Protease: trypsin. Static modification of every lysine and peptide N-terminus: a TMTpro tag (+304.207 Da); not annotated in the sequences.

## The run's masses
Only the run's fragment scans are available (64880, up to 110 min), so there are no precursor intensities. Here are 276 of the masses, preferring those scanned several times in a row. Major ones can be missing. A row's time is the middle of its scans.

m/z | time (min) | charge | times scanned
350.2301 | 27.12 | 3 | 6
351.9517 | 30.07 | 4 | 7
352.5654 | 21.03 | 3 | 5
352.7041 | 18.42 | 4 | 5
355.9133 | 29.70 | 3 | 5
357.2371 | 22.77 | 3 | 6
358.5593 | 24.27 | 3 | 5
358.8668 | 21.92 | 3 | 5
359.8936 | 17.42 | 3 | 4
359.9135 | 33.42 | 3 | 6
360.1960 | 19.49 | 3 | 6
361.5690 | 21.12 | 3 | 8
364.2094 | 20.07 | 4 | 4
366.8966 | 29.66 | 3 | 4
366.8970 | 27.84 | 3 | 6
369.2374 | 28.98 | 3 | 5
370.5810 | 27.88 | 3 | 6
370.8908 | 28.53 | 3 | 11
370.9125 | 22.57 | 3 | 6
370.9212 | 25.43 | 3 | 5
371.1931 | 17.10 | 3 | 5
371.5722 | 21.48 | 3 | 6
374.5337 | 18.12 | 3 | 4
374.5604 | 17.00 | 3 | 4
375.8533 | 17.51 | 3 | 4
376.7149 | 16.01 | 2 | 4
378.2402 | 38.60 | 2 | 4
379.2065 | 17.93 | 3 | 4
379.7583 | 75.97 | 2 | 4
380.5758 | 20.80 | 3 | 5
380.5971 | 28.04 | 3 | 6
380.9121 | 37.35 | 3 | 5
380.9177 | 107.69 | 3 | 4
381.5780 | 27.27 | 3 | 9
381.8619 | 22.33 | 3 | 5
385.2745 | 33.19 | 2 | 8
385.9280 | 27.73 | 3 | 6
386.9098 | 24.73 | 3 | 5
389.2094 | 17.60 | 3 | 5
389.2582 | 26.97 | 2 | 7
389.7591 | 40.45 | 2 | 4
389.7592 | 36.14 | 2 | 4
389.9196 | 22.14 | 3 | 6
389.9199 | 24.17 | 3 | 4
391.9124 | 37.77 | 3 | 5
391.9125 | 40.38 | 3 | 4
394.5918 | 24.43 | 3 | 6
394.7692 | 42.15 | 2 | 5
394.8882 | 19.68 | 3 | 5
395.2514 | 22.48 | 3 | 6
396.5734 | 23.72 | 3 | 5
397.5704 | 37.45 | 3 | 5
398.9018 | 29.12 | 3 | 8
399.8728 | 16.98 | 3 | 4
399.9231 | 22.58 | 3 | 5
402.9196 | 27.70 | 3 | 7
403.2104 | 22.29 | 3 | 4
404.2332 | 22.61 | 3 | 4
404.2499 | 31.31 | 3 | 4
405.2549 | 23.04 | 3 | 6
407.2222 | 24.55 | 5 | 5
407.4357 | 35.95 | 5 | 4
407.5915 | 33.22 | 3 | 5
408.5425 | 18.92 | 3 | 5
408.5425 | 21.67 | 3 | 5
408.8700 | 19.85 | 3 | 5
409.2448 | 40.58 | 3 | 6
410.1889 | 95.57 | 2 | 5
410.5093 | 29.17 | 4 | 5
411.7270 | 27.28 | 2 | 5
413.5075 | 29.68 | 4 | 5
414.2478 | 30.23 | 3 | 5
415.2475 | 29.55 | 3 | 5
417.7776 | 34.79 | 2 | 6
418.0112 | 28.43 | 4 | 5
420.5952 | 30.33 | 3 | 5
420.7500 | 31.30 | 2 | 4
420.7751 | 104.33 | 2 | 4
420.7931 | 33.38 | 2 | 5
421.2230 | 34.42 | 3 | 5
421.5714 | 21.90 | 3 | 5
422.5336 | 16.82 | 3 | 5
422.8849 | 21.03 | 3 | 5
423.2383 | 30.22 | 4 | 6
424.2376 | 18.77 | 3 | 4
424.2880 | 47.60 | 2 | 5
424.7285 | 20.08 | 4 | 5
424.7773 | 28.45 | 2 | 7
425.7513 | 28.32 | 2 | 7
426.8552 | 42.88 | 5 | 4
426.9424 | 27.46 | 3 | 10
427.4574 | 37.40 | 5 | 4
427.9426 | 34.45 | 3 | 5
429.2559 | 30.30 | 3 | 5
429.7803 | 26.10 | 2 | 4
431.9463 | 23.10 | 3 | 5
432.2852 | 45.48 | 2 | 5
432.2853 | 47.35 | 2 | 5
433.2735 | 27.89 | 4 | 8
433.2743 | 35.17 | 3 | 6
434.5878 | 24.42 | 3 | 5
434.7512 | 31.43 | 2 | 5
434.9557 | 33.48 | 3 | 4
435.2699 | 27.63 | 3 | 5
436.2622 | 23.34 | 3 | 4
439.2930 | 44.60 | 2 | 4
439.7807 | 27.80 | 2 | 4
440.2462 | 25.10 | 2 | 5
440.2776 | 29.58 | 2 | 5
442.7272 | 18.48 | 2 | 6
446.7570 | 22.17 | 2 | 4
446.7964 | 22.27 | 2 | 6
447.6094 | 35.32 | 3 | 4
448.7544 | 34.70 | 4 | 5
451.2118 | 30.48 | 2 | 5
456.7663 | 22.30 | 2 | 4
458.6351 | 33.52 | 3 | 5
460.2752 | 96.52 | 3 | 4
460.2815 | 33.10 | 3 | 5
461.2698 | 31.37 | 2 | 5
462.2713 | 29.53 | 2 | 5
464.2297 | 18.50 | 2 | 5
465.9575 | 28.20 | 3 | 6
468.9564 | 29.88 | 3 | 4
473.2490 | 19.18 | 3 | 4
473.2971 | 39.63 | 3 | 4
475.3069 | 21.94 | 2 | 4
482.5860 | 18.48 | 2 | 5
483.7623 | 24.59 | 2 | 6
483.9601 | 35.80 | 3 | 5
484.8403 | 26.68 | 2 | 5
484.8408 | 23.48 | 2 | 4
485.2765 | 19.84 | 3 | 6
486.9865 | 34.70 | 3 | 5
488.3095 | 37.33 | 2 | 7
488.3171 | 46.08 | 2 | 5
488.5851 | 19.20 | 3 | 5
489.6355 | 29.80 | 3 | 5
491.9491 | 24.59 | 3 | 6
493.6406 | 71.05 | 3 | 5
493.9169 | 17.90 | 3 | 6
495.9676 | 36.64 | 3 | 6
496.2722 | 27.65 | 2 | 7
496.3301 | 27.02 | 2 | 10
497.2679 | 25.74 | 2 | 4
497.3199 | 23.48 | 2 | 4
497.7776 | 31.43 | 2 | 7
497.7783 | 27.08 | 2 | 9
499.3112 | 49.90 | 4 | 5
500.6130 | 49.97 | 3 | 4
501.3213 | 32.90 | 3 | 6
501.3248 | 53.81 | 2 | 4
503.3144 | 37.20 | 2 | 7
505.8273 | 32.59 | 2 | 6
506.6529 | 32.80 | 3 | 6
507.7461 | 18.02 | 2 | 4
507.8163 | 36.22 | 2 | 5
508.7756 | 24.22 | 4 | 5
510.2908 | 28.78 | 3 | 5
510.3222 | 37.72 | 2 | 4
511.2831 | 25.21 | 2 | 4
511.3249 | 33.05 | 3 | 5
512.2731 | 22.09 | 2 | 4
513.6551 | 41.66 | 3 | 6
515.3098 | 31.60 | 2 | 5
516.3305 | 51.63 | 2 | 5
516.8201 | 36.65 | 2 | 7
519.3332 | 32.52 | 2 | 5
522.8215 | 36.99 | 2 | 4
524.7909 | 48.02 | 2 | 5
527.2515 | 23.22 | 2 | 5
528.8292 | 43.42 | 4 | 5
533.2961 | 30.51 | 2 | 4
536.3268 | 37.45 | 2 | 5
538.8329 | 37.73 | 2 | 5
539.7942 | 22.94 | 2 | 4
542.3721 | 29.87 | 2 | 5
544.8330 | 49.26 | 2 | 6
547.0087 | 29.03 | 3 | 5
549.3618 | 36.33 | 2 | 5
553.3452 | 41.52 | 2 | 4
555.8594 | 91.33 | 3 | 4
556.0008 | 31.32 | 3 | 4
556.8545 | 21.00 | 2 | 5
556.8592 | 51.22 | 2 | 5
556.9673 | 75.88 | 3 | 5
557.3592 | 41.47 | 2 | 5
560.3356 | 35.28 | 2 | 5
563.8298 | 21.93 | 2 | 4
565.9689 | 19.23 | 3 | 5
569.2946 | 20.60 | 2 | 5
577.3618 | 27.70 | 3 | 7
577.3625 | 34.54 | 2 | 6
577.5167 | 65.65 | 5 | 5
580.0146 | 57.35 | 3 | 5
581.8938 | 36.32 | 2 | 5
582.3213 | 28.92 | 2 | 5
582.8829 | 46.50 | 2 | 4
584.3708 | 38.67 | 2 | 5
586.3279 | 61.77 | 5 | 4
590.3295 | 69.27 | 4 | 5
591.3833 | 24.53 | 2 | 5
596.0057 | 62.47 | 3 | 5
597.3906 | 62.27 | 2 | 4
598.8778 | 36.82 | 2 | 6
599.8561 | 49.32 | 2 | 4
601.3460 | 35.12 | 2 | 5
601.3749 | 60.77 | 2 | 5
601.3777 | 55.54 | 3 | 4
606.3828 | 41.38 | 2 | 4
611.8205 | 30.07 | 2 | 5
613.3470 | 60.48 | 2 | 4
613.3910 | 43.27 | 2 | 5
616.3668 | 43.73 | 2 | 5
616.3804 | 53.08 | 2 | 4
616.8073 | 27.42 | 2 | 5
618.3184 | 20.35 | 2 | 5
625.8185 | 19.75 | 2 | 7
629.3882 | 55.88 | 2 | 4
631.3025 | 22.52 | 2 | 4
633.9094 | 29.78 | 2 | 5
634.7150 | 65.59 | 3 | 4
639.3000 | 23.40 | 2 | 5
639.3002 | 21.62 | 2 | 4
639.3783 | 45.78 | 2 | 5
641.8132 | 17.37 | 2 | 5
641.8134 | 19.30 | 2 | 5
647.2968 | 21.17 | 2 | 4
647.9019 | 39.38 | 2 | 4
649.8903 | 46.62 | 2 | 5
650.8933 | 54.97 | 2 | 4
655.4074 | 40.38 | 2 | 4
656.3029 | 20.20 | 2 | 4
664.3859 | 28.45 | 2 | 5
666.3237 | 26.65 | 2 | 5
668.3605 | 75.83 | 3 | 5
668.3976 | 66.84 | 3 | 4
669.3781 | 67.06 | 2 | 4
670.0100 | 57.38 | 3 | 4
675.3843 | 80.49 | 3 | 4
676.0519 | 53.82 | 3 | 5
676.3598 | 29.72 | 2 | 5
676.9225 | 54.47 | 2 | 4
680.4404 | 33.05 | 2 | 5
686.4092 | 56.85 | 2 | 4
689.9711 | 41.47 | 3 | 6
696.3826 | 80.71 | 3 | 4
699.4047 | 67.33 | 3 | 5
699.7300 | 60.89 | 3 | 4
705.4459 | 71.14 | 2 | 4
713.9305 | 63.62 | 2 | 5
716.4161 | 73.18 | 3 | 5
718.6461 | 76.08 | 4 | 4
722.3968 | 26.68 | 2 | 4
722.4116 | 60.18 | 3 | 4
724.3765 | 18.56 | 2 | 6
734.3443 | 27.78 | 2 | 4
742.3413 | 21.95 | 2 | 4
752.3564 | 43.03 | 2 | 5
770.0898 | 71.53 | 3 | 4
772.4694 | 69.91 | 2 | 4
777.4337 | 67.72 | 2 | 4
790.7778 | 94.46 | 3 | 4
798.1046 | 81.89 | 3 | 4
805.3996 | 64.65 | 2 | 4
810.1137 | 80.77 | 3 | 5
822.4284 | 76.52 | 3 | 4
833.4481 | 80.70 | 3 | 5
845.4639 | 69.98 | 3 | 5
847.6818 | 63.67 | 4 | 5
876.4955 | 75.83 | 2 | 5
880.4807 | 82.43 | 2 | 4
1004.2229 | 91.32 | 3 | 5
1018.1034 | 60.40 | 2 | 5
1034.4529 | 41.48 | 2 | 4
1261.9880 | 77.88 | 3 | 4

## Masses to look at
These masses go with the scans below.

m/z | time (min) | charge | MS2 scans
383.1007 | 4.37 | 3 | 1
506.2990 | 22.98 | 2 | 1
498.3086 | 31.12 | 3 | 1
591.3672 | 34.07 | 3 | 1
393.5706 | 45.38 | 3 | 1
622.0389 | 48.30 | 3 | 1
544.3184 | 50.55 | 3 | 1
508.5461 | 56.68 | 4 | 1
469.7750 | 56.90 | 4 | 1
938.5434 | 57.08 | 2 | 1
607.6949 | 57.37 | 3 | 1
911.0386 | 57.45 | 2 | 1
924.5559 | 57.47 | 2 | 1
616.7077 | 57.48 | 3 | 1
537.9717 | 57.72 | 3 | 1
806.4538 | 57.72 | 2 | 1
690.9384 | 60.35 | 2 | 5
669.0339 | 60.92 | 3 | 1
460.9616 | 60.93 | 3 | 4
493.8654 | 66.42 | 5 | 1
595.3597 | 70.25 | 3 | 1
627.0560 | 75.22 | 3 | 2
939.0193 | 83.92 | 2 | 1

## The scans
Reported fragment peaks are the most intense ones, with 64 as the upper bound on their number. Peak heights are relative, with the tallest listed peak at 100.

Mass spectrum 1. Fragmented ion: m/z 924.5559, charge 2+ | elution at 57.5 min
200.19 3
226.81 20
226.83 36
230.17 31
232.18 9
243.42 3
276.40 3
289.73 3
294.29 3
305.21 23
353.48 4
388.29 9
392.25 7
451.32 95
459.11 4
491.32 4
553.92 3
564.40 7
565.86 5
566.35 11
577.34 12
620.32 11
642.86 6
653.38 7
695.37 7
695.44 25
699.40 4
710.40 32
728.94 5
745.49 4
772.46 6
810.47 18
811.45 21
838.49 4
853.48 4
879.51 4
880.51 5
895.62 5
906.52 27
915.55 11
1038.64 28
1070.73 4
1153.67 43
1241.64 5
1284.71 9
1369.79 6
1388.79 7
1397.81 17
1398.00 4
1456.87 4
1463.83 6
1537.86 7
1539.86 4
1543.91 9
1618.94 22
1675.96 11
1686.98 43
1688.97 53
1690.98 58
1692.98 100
Proposed peptide: SVKDDMLK, confident, 99%
Explained peaks: 305.21 = whole tag, 392.25 = b1, 451.32 = y1, 491.32 = b2, 564.40 = y2, 577.34 = b5^2+, 642.86 = b6^2+, 695.44 = y3, 699.40 = b7^2+, 728.94 = y7^2+, 810.47 = y4, 895.62 = a3, 915.55 = precursor-H2O^2+, 1038.64 = b4, 1153.67 = b5, 1284.71 = b6, 1397.81 = b7, 1456.87 = y7

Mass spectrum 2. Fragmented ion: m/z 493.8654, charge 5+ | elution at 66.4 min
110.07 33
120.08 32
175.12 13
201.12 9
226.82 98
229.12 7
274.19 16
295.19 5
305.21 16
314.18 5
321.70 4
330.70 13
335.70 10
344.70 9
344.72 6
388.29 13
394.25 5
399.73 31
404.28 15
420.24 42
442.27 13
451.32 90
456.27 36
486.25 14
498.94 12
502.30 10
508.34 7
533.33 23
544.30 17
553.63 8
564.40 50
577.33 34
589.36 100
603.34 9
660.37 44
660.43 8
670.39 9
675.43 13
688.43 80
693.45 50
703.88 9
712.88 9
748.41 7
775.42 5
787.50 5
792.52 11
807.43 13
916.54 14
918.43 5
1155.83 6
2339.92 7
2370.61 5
Proposed peptide: DLHWDIRPSPHFGTVEVR, confident, 99%
Explained peaks: 110.07 = Imm-H, 120.08 = Imm-F, 175.12 = y1, 274.19 = y2, 305.21 = whole tag, 335.70 = b3^2+, 420.24 = b1, 486.25 = b5^2+, 498.94 = y13^3+, 502.30 = y4, 533.33 = b2, 553.63 = b11^3+, 603.34 = y5, 660.37 = y6, 670.39 = b3, 703.88 = b9-H2O^2+, 712.88 = b9^2+, 807.43 = y7
Looks chimeric with: VGQVVELK (3+), giving 451.32 = y1, 564.40 = y2, 589.36 = b3, 688.43 = b4, 693.45 = y3, 787.50 = b5, 792.52 = y4, 916.54 = b6

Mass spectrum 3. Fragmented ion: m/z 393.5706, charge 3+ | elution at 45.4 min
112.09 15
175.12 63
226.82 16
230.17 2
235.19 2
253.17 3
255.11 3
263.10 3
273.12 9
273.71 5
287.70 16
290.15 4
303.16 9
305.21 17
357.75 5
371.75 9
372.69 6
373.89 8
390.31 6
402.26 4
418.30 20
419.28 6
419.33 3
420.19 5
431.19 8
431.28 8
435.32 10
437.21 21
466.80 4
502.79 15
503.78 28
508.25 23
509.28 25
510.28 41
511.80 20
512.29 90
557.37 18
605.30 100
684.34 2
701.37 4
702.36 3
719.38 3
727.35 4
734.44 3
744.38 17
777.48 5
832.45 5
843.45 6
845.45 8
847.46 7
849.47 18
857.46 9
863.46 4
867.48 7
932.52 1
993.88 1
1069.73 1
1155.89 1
Proposed peptide: LRPAFDR, confident, 99%
Explained peaks: 112.09 = Imm-R-NH3, 175.12 = y1, 263.10 = int. FD, 273.12 = y2-NH3, 287.70 = b2^2+, 290.15 = y2, 303.16 = y5^2+, 305.21 = whole tag, 371.75 = b4^2+, 372.69 = y6-NH3^2+, 390.31 = a1, 418.30 = b1, 420.19 = y3-NH3, 431.19 = int. PAFD, 437.21 = y3, 502.79 = b6^2+, 508.25 = y4, 557.37 = b2-NH3, 605.30 = y5, 744.38 = y6-NH3

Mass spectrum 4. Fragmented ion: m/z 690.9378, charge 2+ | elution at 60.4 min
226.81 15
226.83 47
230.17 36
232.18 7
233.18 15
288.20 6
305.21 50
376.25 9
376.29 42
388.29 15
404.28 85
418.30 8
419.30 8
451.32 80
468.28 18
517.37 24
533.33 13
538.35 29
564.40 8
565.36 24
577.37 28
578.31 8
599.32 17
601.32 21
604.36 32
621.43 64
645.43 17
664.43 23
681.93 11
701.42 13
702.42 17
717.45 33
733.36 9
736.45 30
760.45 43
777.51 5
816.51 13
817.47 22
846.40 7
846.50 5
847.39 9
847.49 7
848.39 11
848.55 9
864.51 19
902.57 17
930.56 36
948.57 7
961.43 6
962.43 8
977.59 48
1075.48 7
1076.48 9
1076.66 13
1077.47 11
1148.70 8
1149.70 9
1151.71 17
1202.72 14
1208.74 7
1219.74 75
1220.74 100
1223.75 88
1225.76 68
Proposed peptide: VEAIVNK, confident, 99%
Explained peaks: 305.21 = whole tag, 376.29 = a1, 404.28 = b1, 451.32 = y1, 533.33 = b2, 565.36 = y2, 604.36 = b3, 664.43 = y3, 681.93 = precursor-H2O^2+, 717.45 = b4, 777.51 = y4, 816.51 = b5, 848.55 = y5, 902.57 = a6, 930.56 = b6, 977.59 = y6

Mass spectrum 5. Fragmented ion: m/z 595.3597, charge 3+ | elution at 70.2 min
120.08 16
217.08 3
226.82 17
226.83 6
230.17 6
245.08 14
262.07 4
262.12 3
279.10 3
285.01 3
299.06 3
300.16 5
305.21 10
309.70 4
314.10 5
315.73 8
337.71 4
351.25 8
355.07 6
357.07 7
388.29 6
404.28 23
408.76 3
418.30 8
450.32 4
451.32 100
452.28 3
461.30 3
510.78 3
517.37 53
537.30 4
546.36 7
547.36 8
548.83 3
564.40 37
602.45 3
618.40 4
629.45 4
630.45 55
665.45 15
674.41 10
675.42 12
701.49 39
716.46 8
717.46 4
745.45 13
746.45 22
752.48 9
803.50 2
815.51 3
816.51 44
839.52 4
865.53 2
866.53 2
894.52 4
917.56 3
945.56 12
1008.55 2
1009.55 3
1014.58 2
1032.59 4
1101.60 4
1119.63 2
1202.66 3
Proposed peptide: VLLADESSTIK, confident, 99%
Explained peaks: 217.08 = int. ES, 245.08 = int. DE, 300.16 = int. LAD, 305.21 = whole tag, 404.28 = b1, 451.32 = y1, 517.37 = b2, 564.40 = y2, 602.45 = a3, 630.45 = b3, 665.45 = y3, 701.49 = b4, 752.48 = y4, 816.51 = b5, 839.52 = y5, 917.56 = a6, 945.56 = b6, 1014.58 = b7-H2O, 1032.59 = b7, 1101.60 = b8-H2O, 1119.63 = b8, 1202.66 = b9-H2O

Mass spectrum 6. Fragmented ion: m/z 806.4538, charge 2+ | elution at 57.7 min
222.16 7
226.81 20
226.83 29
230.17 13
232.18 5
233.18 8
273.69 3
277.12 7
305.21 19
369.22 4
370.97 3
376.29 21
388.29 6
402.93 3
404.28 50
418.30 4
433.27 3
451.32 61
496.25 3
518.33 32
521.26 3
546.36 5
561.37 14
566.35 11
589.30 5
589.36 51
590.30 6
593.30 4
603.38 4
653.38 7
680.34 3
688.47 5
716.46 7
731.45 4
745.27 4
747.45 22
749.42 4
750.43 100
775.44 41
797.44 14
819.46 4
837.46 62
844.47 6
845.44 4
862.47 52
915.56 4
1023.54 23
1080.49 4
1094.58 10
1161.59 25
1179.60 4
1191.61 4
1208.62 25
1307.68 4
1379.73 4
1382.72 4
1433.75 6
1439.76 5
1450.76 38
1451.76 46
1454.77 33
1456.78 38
Proposed peptide: VNAWSPSDK, confident, 99%
Explained peaks: 305.21 = whole tag, 376.29 = a1, 404.28 = b1, 451.32 = y1, 518.33 = b2, 561.37 = a3, 566.35 = y2, 589.36 = b3, 653.38 = y3, 747.45 = a4, 750.43 = y4, 775.44 = b4, 797.44 = precursor-H2O^2+, 819.46 = y5-H2O, 837.46 = y5, 844.47 = b5-H2O, 845.44 = b5-NH3, 862.47 = b5, 1023.54 = y6, 1094.58 = y7, 1161.59 = b8, 1208.62 = y8

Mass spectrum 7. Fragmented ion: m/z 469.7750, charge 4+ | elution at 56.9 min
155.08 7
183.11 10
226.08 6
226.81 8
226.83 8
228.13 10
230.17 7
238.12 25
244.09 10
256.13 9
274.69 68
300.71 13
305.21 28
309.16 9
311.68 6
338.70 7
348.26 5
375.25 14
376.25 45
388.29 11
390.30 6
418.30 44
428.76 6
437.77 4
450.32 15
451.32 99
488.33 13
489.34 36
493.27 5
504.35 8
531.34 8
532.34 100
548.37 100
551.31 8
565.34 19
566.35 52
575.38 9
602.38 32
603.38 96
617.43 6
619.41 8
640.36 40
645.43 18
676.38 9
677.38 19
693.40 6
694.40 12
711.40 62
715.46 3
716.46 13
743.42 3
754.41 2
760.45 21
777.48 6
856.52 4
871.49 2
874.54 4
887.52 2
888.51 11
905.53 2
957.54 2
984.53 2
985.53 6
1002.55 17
Proposed peptide: LNIDQNPGTAPK, confident, 99%
Explained peaks: 155.08 = int. PG, 228.13 = int. NI, 238.12 = int. PGT-H2O, 244.09 = int. DQ, 256.13 = int. PGT, 274.69 = y2^2+, 305.21 = whole tag, 390.30 = a1, 418.30 = b1, 428.76 = y6-H2O^2+, 437.77 = y6^2+, 451.32 = y1, 504.35 = a2, 531.34 = y2-NH3, 532.34 = b2, 548.37 = y2, 617.43 = a3, 619.41 = y3, 645.43 = b3, 743.42 = b4-NH3, 760.45 = b4, 777.48 = y5, 856.52 = y6-H2O, 871.49 = b5-NH3, 874.54 = y6, 888.51 = b5, 985.53 = b6-NH3, 1002.55 = b6

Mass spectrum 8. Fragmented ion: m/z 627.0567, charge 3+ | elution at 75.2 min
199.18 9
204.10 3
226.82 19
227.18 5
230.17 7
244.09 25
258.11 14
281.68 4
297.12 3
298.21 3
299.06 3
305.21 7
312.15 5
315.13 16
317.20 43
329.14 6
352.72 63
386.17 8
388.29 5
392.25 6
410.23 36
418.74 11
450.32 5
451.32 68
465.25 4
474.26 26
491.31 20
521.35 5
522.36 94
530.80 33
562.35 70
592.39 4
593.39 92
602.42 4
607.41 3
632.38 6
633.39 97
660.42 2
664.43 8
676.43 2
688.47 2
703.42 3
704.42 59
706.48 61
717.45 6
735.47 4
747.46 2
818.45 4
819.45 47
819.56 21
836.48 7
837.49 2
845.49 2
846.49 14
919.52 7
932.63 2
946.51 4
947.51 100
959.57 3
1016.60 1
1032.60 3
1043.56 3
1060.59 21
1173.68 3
Proposed peptide: SVAAADQIIIAAK, confident, 99%
Explained peaks: 199.18 = int. II-CO, 227.18 = int. II, 244.09 = int. DQ, 258.11 = int. AAD, 298.21 = int. IIA, 305.21 = whole tag, 315.13 = int. ADQ, 329.14 = int. AAAD, 386.17 = int. AADQ, 392.25 = b1, 451.32 = y1, 491.31 = b2, 522.36 = y2, 562.35 = b3, 593.39 = y3, 633.39 = b4, 676.43 = a5, 688.47 = y4-H2O, 704.42 = b5, 706.48 = y4, 819.45 = b6, 819.56 = y5, 919.52 = a7, 947.51 = b7, 1032.60 = a8, 1043.56 = b8-NH3, 1060.59 = b8, 1173.68 = b9

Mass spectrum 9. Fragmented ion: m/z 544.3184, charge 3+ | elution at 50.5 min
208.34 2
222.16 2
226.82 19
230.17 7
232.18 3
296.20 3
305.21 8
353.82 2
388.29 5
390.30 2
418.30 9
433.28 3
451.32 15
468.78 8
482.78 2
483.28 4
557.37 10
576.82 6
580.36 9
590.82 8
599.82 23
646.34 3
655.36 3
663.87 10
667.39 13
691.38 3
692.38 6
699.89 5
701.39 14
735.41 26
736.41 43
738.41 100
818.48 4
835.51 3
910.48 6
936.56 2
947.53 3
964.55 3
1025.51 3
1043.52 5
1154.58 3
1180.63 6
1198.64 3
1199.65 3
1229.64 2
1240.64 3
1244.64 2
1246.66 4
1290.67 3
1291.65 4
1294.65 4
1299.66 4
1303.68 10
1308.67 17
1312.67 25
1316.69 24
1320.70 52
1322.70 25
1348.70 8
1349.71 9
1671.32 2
Proposed peptide: IRFNESEK, confident, 99%
Explained peaks: 305.21 = whole tag, 390.30 = a1, 418.30 = b1, 451.32 = y1, 482.78 = b5^2+, 557.37 = b2-NH3, 580.36 = y2, 590.82 = b7^2+, 667.39 = y3, 835.51 = b4, 910.48 = y5, 936.56 = a5, 947.53 = b5-NH3, 964.55 = b5, 1180.63 = b7

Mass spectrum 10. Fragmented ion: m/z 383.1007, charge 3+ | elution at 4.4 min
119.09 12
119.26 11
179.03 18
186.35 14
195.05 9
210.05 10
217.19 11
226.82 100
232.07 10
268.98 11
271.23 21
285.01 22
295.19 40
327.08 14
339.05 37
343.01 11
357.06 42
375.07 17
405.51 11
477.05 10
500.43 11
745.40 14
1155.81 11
Proposed peptide: no peptide assigned

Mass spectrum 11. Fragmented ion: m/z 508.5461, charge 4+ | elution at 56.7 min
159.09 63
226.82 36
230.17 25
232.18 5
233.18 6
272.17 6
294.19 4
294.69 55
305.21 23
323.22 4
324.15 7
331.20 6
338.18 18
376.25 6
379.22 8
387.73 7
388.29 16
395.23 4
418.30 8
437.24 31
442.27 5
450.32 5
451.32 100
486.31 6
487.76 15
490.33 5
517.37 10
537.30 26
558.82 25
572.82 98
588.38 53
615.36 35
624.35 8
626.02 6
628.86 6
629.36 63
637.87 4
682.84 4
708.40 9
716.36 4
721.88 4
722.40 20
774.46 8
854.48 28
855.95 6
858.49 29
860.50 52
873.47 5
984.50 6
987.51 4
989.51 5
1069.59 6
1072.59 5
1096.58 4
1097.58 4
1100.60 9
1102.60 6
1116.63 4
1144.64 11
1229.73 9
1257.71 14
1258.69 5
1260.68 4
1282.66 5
Proposed peptide: AQ[Deamidated]RPDTVALWHK, confident, 98%
Explained peaks: 159.09 = Imm-W, 294.69 = y2^2+, 305.21 = whole tag, 324.15 = int. WH, 331.20 = b3^2+, 376.25 = b1, 379.22 = y3-NH3^2+, 387.73 = y3^2+, 437.24 = b5^2+, 451.32 = y1, 487.76 = b6^2+, 537.30 = b7^2+, 572.82 = b8^2+, 588.38 = y2, 629.36 = b9^2+, 722.40 = b10^2+, 774.46 = y3, 873.47 = b5, 1116.63 = a8, 1144.64 = b8, 1257.71 = b9

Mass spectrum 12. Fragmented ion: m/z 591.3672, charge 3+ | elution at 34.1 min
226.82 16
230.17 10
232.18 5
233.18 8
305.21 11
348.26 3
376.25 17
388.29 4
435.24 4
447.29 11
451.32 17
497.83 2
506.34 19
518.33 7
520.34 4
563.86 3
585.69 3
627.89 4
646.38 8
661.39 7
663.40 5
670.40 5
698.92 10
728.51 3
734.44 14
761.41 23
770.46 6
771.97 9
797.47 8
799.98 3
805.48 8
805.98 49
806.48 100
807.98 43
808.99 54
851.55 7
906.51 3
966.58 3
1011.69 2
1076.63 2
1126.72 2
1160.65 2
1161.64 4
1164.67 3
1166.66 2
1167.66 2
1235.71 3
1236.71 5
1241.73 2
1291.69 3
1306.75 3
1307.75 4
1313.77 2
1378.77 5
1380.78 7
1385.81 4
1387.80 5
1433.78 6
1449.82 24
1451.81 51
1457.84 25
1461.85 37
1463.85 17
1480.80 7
Proposed peptide: AAAQDQKK, confident, 99%
Explained peaks: 305.21 = whole tag, 348.26 = a1, 376.25 = b1, 447.29 = b2, 451.32 = y1, 497.83 = y3-NH3^2+, 506.34 = y3^2+, 518.33 = b3, 563.86 = y4^2+, 585.69 = precursor-NH3^3+, 627.89 = y5^2+, 646.38 = b4, 661.39 = b7^2+, 663.40 = y6^2+, 698.92 = y7^2+, 761.41 = b5, 1011.69 = y3

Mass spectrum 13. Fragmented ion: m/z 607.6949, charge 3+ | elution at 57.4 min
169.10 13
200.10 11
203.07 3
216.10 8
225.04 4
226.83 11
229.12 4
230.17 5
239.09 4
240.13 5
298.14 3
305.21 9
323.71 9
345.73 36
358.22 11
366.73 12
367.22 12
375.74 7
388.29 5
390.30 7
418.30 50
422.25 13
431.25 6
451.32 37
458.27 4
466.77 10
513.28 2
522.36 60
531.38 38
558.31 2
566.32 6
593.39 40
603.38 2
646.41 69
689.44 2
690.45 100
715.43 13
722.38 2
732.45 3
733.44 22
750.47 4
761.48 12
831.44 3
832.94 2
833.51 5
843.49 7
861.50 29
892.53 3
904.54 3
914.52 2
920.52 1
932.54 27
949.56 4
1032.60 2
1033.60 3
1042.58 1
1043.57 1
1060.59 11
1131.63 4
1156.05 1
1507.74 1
Proposed peptide: ILDSQAQAPAAK, confident, 99%
Explained peaks: 169.10 = int. AP, 200.10 = int. QA, 203.07 = int. DS, 216.10 = int. SQ, 229.12 = int. LD, 240.13 = int. APA, 305.21 = whole tag, 345.73 = y4^2+, 390.30 = a1, 418.30 = b1, 451.32 = y1, 522.36 = y2, 531.38 = b2, 593.39 = y3, 646.41 = b3, 690.45 = y4, 715.43 = b4-H2O, 733.44 = b4, 761.48 = y5, 843.49 = b5-H2O, 861.50 = b5, 904.54 = a6, 914.52 = b6-H2O, 932.54 = b6, 1032.60 = a7, 1042.58 = b7-H2O, 1043.57 = b7-NH3, 1060.59 = b7, 1131.63 = b8

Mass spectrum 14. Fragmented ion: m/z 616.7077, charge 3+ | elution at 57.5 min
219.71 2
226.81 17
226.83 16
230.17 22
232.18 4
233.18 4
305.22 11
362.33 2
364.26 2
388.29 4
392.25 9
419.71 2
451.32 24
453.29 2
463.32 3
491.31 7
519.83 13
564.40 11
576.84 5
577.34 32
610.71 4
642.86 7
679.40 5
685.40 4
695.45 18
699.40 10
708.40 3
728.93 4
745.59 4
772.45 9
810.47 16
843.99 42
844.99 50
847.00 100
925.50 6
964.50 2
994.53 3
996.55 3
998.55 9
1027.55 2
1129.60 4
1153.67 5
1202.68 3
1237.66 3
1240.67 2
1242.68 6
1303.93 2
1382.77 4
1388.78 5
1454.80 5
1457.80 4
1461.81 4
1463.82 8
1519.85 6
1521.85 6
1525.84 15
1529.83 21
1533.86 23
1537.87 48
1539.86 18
The same neutral mass as scan 1, at another charge and at about the same time. Shared peaks include scan 1's b5^2+, b6^2+, b7^2+, y1, y2, y3, y4 and y7^2+.
Proposed peptide: SVKDDMLK, confident, 99%
Explained peaks: 305.22 = whole tag, 392.25 = b1, 451.32 = y1, 463.32 = a2, 491.31 = b2, 519.83 = b4^2+, 564.40 = y2, 577.34 = b5^2+, 610.71 = precursor-H2O^3+, 642.86 = b6^2+, 679.40 = y6^2+, 695.45 = y3, 699.40 = b7^2+, 728.93 = y7^2+, 810.47 = y4, 925.50 = y5, 1153.67 = b5

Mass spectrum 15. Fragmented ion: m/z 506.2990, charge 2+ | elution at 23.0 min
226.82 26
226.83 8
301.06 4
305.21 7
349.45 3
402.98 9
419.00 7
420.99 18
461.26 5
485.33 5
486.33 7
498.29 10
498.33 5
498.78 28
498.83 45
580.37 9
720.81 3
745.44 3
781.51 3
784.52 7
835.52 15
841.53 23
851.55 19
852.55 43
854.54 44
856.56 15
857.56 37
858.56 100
Proposed peptide: no confident match

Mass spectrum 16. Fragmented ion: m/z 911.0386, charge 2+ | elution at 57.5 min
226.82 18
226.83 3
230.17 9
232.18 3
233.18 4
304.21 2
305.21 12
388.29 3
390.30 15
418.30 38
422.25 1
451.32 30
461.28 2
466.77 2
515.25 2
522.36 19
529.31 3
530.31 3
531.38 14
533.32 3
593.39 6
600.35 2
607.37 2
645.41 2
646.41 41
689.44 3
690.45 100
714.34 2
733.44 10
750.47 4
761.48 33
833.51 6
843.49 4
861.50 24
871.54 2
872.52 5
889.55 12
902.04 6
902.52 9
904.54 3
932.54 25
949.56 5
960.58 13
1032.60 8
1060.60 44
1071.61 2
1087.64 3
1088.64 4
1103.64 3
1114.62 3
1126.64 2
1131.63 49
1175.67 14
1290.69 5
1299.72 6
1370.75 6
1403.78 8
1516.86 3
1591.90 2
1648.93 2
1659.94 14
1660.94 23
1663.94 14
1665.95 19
Same neutral mass as scan 13, in a different charge state and at about the same time. Recurring here: that scan's b6, b7, b8, y1, y2, y3, y4 and y5.
Proposed peptide: ILDSQAQAPAAK, confident, 99%
Explained peaks: 305.21 = whole tag, 390.30 = a1, 418.30 = b1, 451.32 = y1, 522.36 = y2, 531.38 = b2, 593.39 = y3, 646.41 = b3, 690.45 = y4, 733.44 = b4, 761.48 = y5, 833.51 = a5, 843.49 = b5-H2O, 861.50 = b5, 872.52 = y6-NH3, 889.55 = y6, 902.04 = precursor-H2O^2+, 902.52 = precursor-NH3^2+, 904.54 = a6, 932.54 = b6, 960.58 = y7, 1032.60 = a7, 1060.60 = b7, 1071.61 = y8-NH3, 1088.64 = y8, 1103.64 = a8, 1131.63 = b8, 1175.67 = y9, 1290.69 = y10, 1299.72 = b10, 1370.75 = b11, 1403.78 = y11

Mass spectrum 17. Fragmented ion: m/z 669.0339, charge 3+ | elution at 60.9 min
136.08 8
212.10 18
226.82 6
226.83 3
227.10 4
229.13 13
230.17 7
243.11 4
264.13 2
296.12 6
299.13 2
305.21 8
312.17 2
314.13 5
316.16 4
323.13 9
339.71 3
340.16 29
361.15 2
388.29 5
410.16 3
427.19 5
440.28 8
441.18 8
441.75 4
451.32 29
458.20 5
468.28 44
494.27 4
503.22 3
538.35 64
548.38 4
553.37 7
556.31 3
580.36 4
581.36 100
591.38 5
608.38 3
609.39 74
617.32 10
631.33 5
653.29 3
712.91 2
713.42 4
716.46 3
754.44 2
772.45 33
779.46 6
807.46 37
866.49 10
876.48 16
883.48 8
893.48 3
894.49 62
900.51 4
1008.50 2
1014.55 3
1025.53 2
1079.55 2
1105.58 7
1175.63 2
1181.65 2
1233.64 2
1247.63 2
Proposed peptide: YLPESPNQYASK, confident, 99%
Explained peaks: 136.08 = Imm-Y, 212.10 = int. PN, 227.10 = int. PE, 243.11 = int. NQ, 296.12 = int. PES-H2O, 299.13 = int. SPN, 305.21 = whole tag, 314.13 = int. PES, 340.16 = int. PNQ, 427.19 = int. SPNQ, 440.28 = a1, 441.75 = y5-H2O^2+, 451.32 = y1, 468.28 = b1, 503.22 = int. PNQY, 538.35 = y2, 553.37 = a2, 556.31 = y7^2+, 581.36 = b2, 591.38 = y3-H2O, 609.39 = y3, 653.29 = int. PESPNQ, 754.44 = y4-H2O, 772.45 = y4, 779.46 = a4, 807.46 = b4, 866.49 = a5, 876.48 = b5-H2O, 883.48 = y5-NH3, 894.49 = b5, 900.51 = y5, 1014.55 = y6, 1105.58 = b7, 1233.64 = b8

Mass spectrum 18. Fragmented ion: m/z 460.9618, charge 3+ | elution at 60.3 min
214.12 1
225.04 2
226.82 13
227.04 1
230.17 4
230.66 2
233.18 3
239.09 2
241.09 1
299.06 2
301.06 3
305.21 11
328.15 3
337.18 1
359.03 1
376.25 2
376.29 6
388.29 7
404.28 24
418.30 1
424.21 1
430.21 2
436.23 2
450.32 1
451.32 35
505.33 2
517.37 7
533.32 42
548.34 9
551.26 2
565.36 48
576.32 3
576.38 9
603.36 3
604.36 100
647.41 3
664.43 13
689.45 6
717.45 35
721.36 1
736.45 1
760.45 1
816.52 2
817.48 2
The same neutral mass as scan 4, in a different charge state and at about the same time. Recurring here: that scan's b1, b2, b3, b4, b5, y1, y2 and y3.
Proposed peptide: VEAIVNK, confident, 99%
Explained peaks: 214.12 = int. VN, 305.21 = whole tag, 376.29 = a1, 404.28 = b1, 451.32 = y1, 505.33 = a2, 533.32 = b2, 548.34 = y2-NH3, 565.36 = y2, 604.36 = b3, 647.41 = y3-NH3, 664.43 = y3, 689.45 = a4, 717.45 = b4, 816.52 = b5

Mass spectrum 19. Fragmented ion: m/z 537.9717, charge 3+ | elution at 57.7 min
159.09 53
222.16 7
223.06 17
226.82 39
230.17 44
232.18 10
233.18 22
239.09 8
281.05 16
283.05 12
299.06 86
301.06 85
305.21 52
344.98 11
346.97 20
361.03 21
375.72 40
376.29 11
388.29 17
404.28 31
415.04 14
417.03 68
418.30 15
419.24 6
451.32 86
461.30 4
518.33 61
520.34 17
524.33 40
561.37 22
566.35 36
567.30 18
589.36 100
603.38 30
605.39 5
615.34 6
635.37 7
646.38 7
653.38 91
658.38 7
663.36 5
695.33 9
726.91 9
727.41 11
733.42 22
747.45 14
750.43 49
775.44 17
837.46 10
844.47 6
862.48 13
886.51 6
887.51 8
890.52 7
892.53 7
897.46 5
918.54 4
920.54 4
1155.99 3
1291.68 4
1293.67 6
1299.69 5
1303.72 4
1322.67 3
The same neutral mass as scan 6, at another charge and at about the same time. The peaks in common include that scan's b3, b4, b5, y1, y2, y3, y4 and y5.
Proposed peptide: VNAWSPSDK, confident, 99%
Explained peaks: 159.09 = Imm-W, 305.21 = whole tag, 375.72 = y4^2+, 376.29 = a1, 404.28 = b1, 419.24 = y5^2+, 451.32 = y1, 518.33 = b2, 561.37 = a3, 566.35 = y2, 589.36 = b3, 635.37 = y3-H2O, 653.38 = y3, 747.45 = a4, 750.43 = y4, 775.44 = b4, 837.46 = y5, 844.47 = b5-H2O, 862.48 = b5

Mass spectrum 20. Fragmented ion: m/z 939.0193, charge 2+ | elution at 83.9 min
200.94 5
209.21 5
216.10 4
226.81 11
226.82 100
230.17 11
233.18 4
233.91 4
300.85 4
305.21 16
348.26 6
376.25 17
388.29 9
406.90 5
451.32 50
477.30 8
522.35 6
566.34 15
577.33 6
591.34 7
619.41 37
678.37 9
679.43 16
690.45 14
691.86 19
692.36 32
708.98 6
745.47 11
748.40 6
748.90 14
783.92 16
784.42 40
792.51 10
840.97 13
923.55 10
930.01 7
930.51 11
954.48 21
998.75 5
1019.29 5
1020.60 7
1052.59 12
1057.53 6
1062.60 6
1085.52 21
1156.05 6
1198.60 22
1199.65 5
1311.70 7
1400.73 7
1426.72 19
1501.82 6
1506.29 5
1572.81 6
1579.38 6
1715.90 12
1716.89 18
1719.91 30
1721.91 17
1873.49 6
Proposed peptide: ATNSFEMLLDK, fairly confident, 90%; or ATNSFEMILDK, doubtful, 10%
The sequence fits with Ile and with Leu.
Explained peaks (top candidate): 216.10 = int. TN, 305.21 = whole tag, 348.26 = a1, 376.25 = b1, 451.32 = y1, 477.30 = b2, 566.34 = y2, 591.34 = b3, 678.37 = b4, 679.43 = y3, 691.86 = y9-H2O^2+, 692.36 = y9-NH3^2+, 792.51 = y4, 923.55 = y5, 930.01 = precursor-H2O^2+, 930.51 = precursor-NH3^2+, 954.48 = b6, 1052.59 = y6, 1057.53 = a7, 1085.52 = b7, 1198.60 = b8, 1199.65 = y7, 1311.70 = b9, 1400.73 = y9, 1426.72 = b10

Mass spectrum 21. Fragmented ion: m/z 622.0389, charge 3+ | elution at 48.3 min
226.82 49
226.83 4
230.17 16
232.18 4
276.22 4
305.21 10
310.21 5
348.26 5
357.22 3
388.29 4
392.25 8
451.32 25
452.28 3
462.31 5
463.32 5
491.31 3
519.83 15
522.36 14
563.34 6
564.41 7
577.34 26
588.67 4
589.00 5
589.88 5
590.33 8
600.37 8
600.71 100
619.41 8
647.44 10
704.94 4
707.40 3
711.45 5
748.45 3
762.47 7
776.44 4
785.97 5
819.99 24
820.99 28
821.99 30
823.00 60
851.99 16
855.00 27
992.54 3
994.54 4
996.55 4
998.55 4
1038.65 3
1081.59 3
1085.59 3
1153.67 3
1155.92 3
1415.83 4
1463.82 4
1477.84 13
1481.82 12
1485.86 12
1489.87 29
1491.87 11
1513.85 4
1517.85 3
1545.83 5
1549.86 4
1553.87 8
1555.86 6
Relative to scan 14, the neutral mass is about 15.99 Da heavier. Recurring here: scan 14's b1, b2, b4^2+, b5, b5^2+, y1 and y2. Moved by the same mass, divided by the ion's charge: that scan's b7^2+ to 707.40, y3 to 711.45.
Proposed peptide: SVKDDM[Oxidation]LK, fairly confident, 90%
Explained peaks: 305.21 = whole tag, 392.25 = b1, 451.32 = y1, 462.31 = b3^2+, 463.32 = a2, 491.31 = b2, 519.83 = b4^2+, 564.41 = y2, 577.34 = b5^2+, 600.71 = precursor-CH4SO^3+, 647.44 = y3-CH4SO, 707.40 = b7^2+, 711.45 = y3, 762.47 = y4-CH4SO, 1038.65 = b4, 1153.67 = b5

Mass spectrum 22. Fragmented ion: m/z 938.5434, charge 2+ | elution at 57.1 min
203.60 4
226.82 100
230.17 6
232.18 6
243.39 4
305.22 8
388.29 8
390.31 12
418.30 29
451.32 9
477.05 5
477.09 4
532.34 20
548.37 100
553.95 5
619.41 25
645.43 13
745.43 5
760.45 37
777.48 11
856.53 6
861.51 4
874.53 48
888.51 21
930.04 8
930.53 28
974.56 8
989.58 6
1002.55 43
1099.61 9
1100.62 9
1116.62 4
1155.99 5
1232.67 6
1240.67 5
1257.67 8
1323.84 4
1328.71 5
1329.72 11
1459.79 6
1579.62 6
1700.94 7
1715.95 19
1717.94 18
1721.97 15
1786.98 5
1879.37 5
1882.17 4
The same neutral mass as scan 7, in a different charge state and at about the same time. Shared peaks include scan 7's b4, b5, b6, y1, y2, y3, y5 and y6.
Proposed peptide: LNIDQNPGTAPK, confident, 99%
Explained peaks: 305.22 = whole tag, 390.31 = a1, 418.30 = b1, 451.32 = y1, 532.34 = b2, 548.37 = y2, 619.41 = y3, 645.43 = b3, 760.45 = b4, 777.48 = y5, 856.53 = y6-H2O, 874.53 = y6, 888.51 = b5, 974.56 = a6, 1002.55 = b6, 1099.61 = b7, 1116.62 = y8, 1257.67 = b9, 1328.71 = b10

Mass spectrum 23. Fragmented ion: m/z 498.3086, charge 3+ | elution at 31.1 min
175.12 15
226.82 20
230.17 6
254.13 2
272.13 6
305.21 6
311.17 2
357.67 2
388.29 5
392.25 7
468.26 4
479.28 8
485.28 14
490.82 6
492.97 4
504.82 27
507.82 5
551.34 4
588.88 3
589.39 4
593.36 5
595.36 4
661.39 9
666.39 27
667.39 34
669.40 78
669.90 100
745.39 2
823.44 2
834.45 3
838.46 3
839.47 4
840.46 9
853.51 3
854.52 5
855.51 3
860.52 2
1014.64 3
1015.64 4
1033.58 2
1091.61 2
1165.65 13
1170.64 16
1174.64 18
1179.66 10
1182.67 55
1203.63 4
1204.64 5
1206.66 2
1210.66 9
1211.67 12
Proposed peptide: SSPKPVNR, fairly confident, 95%
Explained peaks: 175.12 = y1, 272.13 = y2-NH3, 305.21 = whole tag, 392.25 = b1, 468.26 = y4-NH3, 479.28 = b2, 485.28 = y4, 504.82 = b4^2+, 507.82 = y6^2+, 551.34 = y7^2+, 1014.64 = y6

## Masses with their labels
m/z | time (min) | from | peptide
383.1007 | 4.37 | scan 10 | unknown
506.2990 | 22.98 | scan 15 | unknown
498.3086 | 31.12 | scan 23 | SSPKPVNR
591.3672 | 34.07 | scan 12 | AAAQDQKK
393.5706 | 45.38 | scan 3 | LRPAFDR
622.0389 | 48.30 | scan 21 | SVKDDM[Oxidation]LK
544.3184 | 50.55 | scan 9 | IRFNESEK
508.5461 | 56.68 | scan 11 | AQ[Deamidated]RPDTVALWHK
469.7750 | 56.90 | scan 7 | LNIDQNPGTAPK
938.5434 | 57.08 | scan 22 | LNIDQNPGTAPK
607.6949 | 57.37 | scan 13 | ILDSQAQAPAAK
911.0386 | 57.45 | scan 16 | ILDSQAQAPAAK
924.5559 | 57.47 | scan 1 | SVKDDMLK
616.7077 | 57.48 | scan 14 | SVKDDMLK
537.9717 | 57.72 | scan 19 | VNAWSPSDK
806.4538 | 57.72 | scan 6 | VNAWSPSDK
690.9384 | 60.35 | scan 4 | VEAIVNK
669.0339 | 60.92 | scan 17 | YLPESPNQYASK
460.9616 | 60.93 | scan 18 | VEAIVNK
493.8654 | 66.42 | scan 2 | DLHWDIRPSPHFGTVEVR
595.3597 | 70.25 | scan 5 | VLLADESSTIK
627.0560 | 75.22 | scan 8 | SVAAADQIIIAAK
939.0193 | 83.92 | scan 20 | ATNSFEMLLDK